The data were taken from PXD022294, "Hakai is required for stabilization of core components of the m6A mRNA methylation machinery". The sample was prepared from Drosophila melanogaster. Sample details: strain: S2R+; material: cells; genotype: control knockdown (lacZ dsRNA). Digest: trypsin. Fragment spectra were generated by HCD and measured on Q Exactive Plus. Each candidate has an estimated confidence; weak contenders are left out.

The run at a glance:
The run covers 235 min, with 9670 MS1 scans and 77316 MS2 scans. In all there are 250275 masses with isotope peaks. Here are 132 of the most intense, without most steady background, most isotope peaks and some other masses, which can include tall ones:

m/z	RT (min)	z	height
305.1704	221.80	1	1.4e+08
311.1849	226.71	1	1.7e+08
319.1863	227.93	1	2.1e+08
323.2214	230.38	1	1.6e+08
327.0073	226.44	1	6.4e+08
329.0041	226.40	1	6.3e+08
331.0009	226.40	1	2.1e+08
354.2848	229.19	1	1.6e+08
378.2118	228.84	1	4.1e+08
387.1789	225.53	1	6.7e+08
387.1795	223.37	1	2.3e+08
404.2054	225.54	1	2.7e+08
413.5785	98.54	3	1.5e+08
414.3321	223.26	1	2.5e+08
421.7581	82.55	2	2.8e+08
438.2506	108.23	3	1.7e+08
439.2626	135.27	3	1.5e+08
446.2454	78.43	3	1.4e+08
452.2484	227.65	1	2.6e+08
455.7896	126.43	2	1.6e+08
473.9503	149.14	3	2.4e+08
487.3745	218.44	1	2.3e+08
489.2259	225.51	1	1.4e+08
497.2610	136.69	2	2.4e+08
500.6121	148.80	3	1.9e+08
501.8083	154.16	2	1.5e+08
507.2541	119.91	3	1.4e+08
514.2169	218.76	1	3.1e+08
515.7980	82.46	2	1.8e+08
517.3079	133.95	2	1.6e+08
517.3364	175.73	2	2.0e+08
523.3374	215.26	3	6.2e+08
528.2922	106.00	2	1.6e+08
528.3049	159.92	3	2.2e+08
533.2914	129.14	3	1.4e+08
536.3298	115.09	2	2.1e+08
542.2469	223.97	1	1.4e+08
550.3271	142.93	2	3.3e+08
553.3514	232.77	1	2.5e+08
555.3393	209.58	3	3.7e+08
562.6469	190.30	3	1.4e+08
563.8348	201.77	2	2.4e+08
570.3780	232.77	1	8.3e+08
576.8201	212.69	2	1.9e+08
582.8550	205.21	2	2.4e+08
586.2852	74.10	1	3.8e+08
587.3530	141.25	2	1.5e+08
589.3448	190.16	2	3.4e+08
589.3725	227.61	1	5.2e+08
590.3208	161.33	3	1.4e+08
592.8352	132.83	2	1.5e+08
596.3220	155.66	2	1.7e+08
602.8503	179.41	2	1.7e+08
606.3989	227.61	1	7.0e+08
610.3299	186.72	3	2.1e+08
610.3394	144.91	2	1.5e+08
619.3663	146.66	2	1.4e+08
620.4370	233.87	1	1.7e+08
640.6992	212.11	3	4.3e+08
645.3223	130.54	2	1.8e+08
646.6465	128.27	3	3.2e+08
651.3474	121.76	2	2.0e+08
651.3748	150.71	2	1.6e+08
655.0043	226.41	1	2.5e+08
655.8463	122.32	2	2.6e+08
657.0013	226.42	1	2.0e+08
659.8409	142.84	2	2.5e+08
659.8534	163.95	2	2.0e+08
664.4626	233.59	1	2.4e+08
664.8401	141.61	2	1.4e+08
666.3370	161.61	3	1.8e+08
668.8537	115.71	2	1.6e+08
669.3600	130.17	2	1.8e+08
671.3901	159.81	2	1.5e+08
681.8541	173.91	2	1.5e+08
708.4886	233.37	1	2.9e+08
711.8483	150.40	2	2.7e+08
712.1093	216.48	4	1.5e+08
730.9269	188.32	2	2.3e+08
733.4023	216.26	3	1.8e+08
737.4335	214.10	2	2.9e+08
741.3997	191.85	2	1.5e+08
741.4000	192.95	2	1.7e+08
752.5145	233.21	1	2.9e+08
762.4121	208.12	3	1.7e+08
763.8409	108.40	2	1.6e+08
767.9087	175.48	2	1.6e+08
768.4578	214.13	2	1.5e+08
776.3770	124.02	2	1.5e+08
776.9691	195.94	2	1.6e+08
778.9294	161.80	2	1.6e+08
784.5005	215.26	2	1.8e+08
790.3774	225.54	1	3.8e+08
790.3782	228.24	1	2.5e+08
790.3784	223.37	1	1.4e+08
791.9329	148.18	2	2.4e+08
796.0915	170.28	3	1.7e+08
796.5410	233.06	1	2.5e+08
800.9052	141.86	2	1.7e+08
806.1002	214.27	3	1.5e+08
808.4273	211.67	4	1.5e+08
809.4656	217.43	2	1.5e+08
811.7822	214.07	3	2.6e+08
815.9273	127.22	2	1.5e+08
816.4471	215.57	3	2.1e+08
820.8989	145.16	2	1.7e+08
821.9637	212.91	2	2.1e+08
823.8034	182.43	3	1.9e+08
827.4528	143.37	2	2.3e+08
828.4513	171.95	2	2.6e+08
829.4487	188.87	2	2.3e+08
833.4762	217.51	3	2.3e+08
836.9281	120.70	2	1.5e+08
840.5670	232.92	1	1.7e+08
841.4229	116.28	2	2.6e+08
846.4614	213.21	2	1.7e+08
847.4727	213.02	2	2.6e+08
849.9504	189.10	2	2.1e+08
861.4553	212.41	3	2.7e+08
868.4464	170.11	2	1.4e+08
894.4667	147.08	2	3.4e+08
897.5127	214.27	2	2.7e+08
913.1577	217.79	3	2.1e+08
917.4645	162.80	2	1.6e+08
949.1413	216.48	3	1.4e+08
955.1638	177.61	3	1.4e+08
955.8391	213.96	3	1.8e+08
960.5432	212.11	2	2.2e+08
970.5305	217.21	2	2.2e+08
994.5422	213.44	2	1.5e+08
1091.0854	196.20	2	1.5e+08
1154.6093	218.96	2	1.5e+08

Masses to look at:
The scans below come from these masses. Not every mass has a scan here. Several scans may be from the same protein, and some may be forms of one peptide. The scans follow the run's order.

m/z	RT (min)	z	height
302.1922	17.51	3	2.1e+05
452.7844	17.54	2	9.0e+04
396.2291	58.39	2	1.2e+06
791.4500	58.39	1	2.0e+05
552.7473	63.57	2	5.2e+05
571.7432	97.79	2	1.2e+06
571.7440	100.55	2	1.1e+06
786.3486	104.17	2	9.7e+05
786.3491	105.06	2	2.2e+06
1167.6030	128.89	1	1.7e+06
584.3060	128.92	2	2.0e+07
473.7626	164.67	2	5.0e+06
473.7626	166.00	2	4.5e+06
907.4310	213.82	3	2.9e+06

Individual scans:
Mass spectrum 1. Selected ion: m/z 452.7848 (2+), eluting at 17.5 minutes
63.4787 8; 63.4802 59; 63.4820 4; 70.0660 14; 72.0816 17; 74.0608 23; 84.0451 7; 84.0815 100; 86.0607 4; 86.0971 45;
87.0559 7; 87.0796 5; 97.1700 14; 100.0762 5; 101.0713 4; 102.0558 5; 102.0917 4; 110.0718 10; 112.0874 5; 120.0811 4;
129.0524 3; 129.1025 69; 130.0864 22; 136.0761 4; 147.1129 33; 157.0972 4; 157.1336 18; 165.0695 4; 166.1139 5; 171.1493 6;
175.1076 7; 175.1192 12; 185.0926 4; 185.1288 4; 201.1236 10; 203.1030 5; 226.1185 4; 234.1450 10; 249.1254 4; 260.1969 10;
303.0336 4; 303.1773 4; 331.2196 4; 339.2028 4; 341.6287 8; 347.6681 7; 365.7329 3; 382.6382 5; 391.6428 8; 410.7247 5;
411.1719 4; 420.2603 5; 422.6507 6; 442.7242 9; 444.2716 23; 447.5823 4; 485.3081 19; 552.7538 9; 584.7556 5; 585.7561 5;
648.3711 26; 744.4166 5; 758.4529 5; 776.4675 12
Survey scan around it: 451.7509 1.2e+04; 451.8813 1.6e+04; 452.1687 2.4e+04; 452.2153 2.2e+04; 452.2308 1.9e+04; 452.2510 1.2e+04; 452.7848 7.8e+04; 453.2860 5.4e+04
Annotated peaks: 84.0815 immonium K-NH3, 129.1025 y1-H2O, 86.0971 immonium L/I, 147.1129 y1, 648.3711 y5, 444.2716 precursor-NH3 2+, 130.0864 y1-NH3, 485.3081 y4, 70.0660 immonium P, 776.4675 y6, 260.1969 y2, 84.0451 immonium Q-NH3, 758.4529 b6, 420.2603 b3, 101.0713 immonium Q, 339.2028 PQI internal, 136.0761 immonium Y
Leading candidate: KKYPQIK, probability 98%

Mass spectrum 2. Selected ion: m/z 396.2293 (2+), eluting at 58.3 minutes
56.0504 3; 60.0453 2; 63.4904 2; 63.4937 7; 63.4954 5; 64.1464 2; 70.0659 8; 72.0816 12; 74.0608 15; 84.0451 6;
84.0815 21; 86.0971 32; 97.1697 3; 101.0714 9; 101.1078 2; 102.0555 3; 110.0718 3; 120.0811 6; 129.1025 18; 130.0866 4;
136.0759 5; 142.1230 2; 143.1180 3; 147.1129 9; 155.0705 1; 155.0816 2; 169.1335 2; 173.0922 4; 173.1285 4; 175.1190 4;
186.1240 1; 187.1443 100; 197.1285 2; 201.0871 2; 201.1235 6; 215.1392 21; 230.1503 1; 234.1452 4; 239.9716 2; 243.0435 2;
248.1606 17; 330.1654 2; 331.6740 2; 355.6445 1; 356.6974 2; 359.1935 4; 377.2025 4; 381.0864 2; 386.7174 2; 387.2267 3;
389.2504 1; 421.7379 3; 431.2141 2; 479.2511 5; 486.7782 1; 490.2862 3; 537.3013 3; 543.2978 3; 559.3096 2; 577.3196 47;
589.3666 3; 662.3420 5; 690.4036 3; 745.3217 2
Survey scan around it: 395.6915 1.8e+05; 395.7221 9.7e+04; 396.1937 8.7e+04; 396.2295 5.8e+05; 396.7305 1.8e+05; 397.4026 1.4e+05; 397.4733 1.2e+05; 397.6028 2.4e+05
Annotated peaks: 187.1443 a2, 577.3196 y5, 86.0971 immonium L/I, 84.0815 immonium K-NH3, 215.1392 b2, 129.1025 y1-H2O, 248.1606 y2, 74.0608 a1, 147.1129 y1, 201.1235 LS internal, 84.0451 immonium E-H2O, 359.1935 y3-H2O, 377.2025 y3, 130.0866 y1-NH3, 173.1285 LS-CO internal, 387.2267 precursor-H2O 2+, 102.0555 immonium E, 690.4036 y6, 490.2862 y4, 431.2141 SLET internal, 101.1078 immonium K, 330.1654 SLE internal, 559.3096 y5-H2O, 60.0453 immonium S, 197.1285 b2-H2O, 230.1503 y2-H2O
Leading candidate: TLSLETK, probability 99%

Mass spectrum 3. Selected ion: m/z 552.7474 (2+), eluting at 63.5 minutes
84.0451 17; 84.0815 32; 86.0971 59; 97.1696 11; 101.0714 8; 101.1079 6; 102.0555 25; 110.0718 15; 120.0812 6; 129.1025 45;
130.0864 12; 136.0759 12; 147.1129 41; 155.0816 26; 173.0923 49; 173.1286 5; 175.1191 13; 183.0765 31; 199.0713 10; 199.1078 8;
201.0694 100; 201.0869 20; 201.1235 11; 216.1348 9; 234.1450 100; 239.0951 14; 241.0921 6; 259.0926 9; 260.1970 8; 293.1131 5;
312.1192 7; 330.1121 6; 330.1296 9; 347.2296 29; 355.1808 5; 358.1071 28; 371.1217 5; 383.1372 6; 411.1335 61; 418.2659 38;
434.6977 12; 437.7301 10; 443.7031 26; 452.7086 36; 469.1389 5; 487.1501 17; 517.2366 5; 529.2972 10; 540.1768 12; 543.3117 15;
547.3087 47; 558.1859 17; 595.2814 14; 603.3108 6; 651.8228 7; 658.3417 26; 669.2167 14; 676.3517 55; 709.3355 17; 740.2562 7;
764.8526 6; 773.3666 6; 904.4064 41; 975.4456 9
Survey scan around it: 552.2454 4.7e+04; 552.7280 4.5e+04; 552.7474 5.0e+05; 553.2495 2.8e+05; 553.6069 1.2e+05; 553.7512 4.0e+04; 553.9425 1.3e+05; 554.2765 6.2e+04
Annotated peaks: 234.1450 y2, 411.1335 b3-H2O, 86.0971 immonium L/I, 676.3517 y6, 173.0923 a2, 547.3087 y5, 129.1025 y1-H2O, 904.4064 y7, 147.1129 y1, 418.2659 y4, 452.7086 y7 2+, 84.0815 immonium K-NH3, 183.0765 b2-H2O, 347.2296 y3, 358.1071 C[Nethylmaleimide]E internal, 658.3417 y6-H2O, 443.7031 y7-H2O 2+, 102.0555 a1, 201.0869 b2, 487.1501 C[Nethylmaleimide]EE internal, 84.0451 immonium E-H2O, 558.1859 b4, 669.2167 b5-H2O, 540.1768 b4-H2O, 130.0864 y1-NH3, 201.1235 y4-NH3 2+, 529.2972 y5-H2O, 259.0926 EE internal, 330.1296 EEA internal, 216.1348 y2-H2O, 975.4456 y8, 312.1192 EEA-H2O internal, 740.2562 b6-H2O, 330.1121 C[Nethylmaleimide]E-CO internal, 101.1079 immonium K, 469.1389 C[Nethylmaleimide]EE-H2O internal
Leading candidate: EAC[Nethylmaleimide]EEAISK, probability 99%

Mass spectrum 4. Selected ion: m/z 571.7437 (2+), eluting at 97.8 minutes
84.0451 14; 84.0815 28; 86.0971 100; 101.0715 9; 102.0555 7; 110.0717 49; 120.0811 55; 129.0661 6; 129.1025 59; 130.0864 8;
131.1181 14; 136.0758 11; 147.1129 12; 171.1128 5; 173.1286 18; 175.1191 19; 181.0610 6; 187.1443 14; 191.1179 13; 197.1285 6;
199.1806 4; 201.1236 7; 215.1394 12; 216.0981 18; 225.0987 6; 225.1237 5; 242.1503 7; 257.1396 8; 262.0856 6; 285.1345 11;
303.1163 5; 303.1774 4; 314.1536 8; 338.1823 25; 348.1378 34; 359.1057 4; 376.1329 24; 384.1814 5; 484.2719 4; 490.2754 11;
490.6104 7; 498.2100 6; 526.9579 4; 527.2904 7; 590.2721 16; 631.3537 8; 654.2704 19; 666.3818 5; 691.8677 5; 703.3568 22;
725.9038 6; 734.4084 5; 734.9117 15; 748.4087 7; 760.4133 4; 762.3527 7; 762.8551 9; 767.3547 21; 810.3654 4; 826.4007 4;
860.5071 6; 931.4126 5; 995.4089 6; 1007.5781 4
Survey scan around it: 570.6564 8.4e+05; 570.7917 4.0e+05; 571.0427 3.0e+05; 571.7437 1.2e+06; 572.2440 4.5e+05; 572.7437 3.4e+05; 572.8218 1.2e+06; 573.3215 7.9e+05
Annotated peaks: 86.0971 immonium L/I, 120.0811 immonium F, 348.1378 a2, 376.1329 b2, 703.3568 y6-CH4SO, 767.3547 y6, 654.2704 y5, 175.1191 y1, 590.2721 y5-CH4SO, 84.0451 immonium Q-NH3, 101.0715 immonium Q, 995.4089 y7, 498.2100 y7 2+, 931.4126 y7-CH4SO, 384.1814 y6 2+, 303.1774 y2
Leading candidate: FC[Nethylmaleimide]LGM[Oxidation]M[Oxidation]QR, probability 99%

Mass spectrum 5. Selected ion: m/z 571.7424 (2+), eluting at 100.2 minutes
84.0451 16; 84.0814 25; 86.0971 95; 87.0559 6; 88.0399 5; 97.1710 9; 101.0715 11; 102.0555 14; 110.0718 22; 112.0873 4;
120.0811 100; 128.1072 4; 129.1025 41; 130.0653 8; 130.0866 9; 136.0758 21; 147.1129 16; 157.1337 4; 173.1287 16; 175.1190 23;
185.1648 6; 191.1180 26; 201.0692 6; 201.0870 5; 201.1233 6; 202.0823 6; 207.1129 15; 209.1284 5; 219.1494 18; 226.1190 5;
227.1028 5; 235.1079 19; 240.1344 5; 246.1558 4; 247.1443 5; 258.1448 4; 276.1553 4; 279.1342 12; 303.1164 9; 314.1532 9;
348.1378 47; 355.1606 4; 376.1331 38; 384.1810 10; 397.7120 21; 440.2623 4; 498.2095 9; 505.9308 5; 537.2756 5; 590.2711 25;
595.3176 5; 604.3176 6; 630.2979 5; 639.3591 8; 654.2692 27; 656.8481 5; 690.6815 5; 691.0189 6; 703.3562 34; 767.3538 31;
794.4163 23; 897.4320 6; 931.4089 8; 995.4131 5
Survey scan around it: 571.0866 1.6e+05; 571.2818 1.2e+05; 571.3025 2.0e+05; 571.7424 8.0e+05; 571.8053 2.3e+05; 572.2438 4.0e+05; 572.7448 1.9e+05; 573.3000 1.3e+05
Same precursor as scan 4, but 2 min later. Recurring here: scan 4's b2, y1, y5, y6, y6 2+, y7 and y7 2+.
Annotated peaks: 120.0811 immonium F, 86.0971 immonium L/I, 348.1378 a2, 376.1331 b2, 703.3562 y6-CH4SO, 767.3538 y6, 654.2692 y5, 590.2711 y5-CH4SO, 175.1190 y1, 84.0451 immonium Q-NH3, 101.0715 immonium Q, 384.1810 y6 2+, 498.2095 y7 2+, 931.4089 y7-CH4SO, 995.4131 y7, 112.0873 immonium R-NH3
Leading candidate: FC[Nethylmaleimide]LGM[Oxidation]M[Oxidation]QR, probability 99%

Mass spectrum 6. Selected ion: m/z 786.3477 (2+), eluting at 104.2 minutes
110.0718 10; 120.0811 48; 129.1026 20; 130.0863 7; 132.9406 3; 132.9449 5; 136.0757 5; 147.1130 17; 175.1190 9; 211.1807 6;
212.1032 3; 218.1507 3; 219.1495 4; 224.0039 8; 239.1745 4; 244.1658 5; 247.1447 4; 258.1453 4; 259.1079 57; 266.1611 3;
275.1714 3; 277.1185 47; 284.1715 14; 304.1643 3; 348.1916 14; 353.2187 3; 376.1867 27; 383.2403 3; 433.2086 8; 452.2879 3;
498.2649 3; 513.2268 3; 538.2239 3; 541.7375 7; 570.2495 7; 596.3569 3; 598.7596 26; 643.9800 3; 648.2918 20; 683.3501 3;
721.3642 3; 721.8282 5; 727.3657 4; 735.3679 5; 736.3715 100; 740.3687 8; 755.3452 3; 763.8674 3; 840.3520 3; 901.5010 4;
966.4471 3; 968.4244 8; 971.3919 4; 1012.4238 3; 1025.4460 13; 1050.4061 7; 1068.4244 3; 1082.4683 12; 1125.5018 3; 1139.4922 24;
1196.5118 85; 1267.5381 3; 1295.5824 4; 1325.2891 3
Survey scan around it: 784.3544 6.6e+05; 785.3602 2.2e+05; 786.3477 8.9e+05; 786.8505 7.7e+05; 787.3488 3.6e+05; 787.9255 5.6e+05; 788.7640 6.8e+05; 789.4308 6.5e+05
Annotated peaks: 1196.5118 y12, 259.1079 b2-H2O, 120.0811 immonium F, 277.1185 b2, 376.1867 b3, 598.7596 y12 2+, 1139.4922 y11, 648.2918 y13 2+, 129.1026 y1-H2O, 147.1130 y1, 284.1715 y2, 348.1916 a3, 1025.4460 y9, 1082.4683 y10, 110.0718 immonium H, 968.4244 y8, 740.3687 y7, 433.2086 b4, 570.2495 y11 2+, 541.7375 y10 2+, 130.0863 y1-NH3, 721.8282 y14 2+, 1295.5824 y13, 219.1495 FV-CO internal, 247.1447 FV internal, 683.3501 y6, 304.1643 FVG internal, 498.2649 y4, 266.1611 y2-H2O, 513.2268 y9 2+, 383.2403 y3
Leading candidate: [Acetyl]-SFVGGGGC[Nethylmaleimide]GGQDVHK, probability 99%

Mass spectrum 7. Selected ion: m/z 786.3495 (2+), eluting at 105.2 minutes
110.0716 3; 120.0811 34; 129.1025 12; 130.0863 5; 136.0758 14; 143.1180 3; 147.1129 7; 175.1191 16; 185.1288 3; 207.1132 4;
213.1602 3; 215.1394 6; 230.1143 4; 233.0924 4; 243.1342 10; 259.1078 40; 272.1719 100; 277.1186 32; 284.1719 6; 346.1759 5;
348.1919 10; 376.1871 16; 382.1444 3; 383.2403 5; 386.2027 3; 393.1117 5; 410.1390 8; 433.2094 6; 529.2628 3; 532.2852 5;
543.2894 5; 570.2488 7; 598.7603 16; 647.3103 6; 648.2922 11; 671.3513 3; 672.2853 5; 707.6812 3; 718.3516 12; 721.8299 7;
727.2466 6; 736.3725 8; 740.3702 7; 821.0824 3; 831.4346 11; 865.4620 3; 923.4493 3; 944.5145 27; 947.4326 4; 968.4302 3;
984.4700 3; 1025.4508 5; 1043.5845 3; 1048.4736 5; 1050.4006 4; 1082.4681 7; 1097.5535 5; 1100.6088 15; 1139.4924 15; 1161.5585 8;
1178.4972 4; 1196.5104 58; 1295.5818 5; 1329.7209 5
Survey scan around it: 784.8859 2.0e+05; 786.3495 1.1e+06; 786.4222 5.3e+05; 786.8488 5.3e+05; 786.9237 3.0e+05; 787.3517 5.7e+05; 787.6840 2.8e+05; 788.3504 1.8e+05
The same precursor as scan 6. The peaks in common include that scan's y10, y11, y11 2+, y12, y12 2+, y13, y13 2+ and y14 2+.
Annotated peaks: 1196.5104 y12, 259.1078 b2-H2O, 120.0811 immonium F, 277.1186 b2, 376.1871 b3, 598.7603 y12 2+, 1139.4924 y11, 129.1025 y1-H2O, 648.2922 y13 2+, 348.1919 a3, 147.1129 y1, 740.3702 y7, 1082.4681 y10, 570.2488 y11 2+, 721.8299 y14 2+, 433.2094 b4, 284.1719 y2, 1025.4508 y9, 1295.5818 y13, 383.2403 y3, 130.0863 y1-NH3, 1178.4972 y12-H2O, 110.0716 immonium H, 968.4302 y8
Leading candidate: [Acetyl]-SFVGGGGC[Nethylmaleimide]GGQDVHK, probability 99%

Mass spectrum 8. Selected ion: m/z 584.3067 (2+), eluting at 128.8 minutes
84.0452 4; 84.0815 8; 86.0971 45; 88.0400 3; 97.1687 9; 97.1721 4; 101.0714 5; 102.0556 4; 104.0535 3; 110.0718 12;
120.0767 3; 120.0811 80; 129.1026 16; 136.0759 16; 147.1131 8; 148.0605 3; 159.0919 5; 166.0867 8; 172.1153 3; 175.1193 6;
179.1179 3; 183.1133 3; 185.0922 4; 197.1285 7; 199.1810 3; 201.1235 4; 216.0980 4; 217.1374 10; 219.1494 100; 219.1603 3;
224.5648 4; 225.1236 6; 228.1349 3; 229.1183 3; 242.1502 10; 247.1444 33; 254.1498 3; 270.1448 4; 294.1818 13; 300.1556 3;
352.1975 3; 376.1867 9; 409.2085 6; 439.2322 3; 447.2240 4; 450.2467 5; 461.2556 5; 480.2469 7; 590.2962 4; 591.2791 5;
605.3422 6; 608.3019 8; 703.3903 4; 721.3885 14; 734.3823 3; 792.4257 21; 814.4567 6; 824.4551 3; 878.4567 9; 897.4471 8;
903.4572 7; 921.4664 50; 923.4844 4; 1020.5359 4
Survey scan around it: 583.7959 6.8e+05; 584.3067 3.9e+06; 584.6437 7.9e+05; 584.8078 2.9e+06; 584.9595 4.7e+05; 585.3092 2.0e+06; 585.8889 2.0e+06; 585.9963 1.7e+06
Annotated peaks: 219.1494 a2, 120.0811 immonium F, 921.4664 y8, 86.0971 immonium L/I, 247.1444 b2, 792.4257 y7, 129.1026 y1-H2O, 721.3885 y6, 294.1818 y2, 242.1502 LQ internal, 376.1867 b3, 147.1131 y1, 84.0815 immonium K-NH3, 608.3019 y5, 903.4572 y8-H2O, 480.2469 y4, 409.2085 y3, 101.0714 immonium Q, 591.2791 y5-NH3, 84.0452 immonium E-H2O, 1020.5359 y9, 102.0556 immonium E, 201.1235 VE-CO internal, 447.2240 b4, 590.2962 y5-H2O, 88.0400 immonium D, 300.1556 VEA internal, 229.1183 VE internal
Leading candidate: FVEALQADFK, probability 99%

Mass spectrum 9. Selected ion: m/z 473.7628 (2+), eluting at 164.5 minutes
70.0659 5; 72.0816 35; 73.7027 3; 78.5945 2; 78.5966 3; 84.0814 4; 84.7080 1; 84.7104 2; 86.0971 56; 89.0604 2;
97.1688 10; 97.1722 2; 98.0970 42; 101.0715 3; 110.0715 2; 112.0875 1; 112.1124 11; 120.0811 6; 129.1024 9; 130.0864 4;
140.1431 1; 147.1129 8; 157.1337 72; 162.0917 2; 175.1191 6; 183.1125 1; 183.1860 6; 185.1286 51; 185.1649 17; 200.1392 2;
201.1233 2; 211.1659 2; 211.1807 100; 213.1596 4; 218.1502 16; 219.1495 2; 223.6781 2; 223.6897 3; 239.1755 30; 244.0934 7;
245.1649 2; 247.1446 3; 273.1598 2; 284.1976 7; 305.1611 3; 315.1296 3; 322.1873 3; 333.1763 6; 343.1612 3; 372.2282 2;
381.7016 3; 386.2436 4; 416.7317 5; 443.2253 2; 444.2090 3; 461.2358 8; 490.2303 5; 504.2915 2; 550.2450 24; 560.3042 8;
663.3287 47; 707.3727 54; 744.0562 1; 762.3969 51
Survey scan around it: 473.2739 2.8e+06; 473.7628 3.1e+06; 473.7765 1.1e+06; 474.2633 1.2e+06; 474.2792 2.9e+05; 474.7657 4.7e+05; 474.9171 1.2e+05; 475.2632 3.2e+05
Annotated peaks: 157.1337 a2, 86.0971 immonium L/I, 762.3969 y5, 185.1286 b2, 663.3287 y4, 72.0816 immonium V, 550.2450 y3, 185.1649 LV-CO internal, 284.1976 b3, 120.0811 immonium F, 175.1191 y1, 213.1596 LV internal, 305.1611 y2-NH3, 322.1873 y2, 381.7016 y5 2+, 112.0875 immonium R-NH3
Leading candidate: ALVLC[Nethylmaleimide]FR, probability 98%

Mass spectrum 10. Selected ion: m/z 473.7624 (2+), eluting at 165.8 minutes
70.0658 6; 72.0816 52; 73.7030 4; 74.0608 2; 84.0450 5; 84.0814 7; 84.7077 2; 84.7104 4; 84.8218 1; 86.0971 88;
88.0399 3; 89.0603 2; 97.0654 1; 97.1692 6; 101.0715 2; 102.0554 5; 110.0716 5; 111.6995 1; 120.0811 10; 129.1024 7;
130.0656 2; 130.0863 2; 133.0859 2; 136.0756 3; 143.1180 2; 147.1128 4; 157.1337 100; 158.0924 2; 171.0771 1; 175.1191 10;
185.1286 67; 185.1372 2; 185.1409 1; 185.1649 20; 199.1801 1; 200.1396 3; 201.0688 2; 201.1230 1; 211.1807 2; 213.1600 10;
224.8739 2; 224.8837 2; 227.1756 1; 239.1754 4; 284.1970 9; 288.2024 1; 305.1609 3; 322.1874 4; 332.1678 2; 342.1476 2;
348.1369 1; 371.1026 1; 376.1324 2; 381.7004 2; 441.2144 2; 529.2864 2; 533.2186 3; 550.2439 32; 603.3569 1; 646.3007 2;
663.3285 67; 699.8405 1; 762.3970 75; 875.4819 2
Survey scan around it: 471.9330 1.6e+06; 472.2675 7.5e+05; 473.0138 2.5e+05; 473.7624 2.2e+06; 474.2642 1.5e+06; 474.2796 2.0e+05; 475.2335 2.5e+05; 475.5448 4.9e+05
Same precursor as scan 9. The peaks in common include scan 9's b2, b3, y1, y2, y3, y4, y5 and y5 2+.
Annotated peaks: 157.1337 a2, 86.0971 immonium L/I, 762.3970 y5, 185.1286 b2, 663.3285 y4, 72.0816 immonium V, 550.2439 y3, 185.1649 LV-CO internal, 120.0811 immonium F, 213.1600 LV internal, 175.1191 y1, 284.1970 b3, 322.1874 y2, 533.2186 y3-NH3, 305.1609 y2-NH3, 875.4819 y6, 441.2144 VLC[Nethylmaleimide] internal, 646.3007 y4-NH3, 332.1678 y4 2+, 158.0924 y1-NH3, 376.1324 C[Nethylmaleimide]F internal, 381.7004 y5 2+, 342.1476 LC[Nethylmaleimide] internal, 348.1369 C[Nethylmaleimide]F-CO internal
Leading candidate: ALVLC[Nethylmaleimide]FR, probability 99%

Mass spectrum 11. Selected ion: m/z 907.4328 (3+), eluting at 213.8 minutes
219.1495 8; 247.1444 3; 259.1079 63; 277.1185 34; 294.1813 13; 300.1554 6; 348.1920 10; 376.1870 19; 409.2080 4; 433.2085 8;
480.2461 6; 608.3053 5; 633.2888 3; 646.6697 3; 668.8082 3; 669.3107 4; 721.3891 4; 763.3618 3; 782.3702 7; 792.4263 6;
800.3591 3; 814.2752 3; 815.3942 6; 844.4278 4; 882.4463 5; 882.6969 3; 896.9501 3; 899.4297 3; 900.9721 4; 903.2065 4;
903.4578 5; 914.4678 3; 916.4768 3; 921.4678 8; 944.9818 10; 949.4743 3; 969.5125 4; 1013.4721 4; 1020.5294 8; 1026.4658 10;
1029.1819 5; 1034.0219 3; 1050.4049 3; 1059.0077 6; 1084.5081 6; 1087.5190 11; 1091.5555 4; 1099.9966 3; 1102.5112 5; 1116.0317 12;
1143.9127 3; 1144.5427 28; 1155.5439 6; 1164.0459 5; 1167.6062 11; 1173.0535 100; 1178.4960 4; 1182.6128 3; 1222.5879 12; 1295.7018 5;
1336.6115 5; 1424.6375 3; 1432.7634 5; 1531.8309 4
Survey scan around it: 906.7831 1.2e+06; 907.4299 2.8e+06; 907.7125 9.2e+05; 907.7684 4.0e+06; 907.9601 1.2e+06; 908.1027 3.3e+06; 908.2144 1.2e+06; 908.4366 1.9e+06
Relative to scan 7, this peptide measures about 1148.59 Da heavier. The peaks in common include that scan's b2, b3 and b4. Moved by the same mass, divided by the ion's charge: scan 7's y1 to 1295.7018 (y11 here), y2 to 1432.7634 (y12 here), y3 to 1531.8309 (y13 here), y11 2+ to 1144.5427 (y21 2+ here), y12 2+ to 1173.0535 (y22 2+ here).
Annotated peaks: 1173.0535 y22 2+, 259.1079 b2-H2O, 277.1185 b2, 1144.5427 y21 2+, 376.1870 b3, 294.1813 y2, 1222.5879 y23 2+, 1116.0317 y20 2+, 1087.5190 y19 2+, 1167.6062 y10, 348.1920 a3, 944.9818 y17 2+, 921.4678 y8, 1020.5294 y9, 433.2085 b4, 219.1495 FV-CO internal, 782.3702 y22 3+, 815.3942 y23 3+, 480.2461 y4, 1059.0077 y18 2+, 300.1554 VEA internal, 792.4263 y7, 608.3053 y5, 1164.0459 y22-H2O 2+, 1432.7634 y12, 903.4578 y8-H2O, 1295.7018 y11, 721.3891 y6, 409.2080 y3, 1531.8309 y13, 916.4768 y16 2+, 247.1444 FV internal
Leading candidate: [Acetyl]-SFVGGGGC[Nethylmaleimide]GGQDVHKFVEALQADFK, probability 99%

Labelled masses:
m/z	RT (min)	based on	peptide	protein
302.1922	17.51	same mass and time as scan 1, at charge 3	KKYPQIK	mon2
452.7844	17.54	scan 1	KKYPQIK	mon2
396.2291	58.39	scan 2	TLSLETK	mon2
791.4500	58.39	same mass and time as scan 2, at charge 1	TLSLETK	mon2
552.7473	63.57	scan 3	EAC[Nethylmaleimide]EEAISK	mon2
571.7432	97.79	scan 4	FC[Nethylmaleimide]LGM[Oxidation]M[Oxidation]QR	mon2
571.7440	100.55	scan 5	FC[Nethylmaleimide]LGM[Oxidation]M[Oxidation]QR	mon2
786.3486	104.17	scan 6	[Acetyl]-SFVGGGGC[Nethylmaleimide]GGQDVHK	mon2
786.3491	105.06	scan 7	[Acetyl]-SFVGGGGC[Nethylmaleimide]GGQDVHK	mon2
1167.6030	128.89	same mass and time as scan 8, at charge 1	FVEALQADFK	mon2
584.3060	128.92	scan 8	FVEALQADFK	mon2
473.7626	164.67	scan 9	ALVLC[Nethylmaleimide]FR	mon2
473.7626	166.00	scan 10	ALVLC[Nethylmaleimide]FR	mon2
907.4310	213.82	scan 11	[Acetyl]-SFVGGGGC[Nethylmaleimide]GGQDVHKFVEALQADFK	mon2

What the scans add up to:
- Scans 1, 2, 3, 4, 5, 6, 7, 8, 9, 10 and 11: 8 peptides of Protein MON2 homolog (mon2, Q9VLT1). These scans cover residues 2-49, 86-93 and 147-153 of its 1684 residues.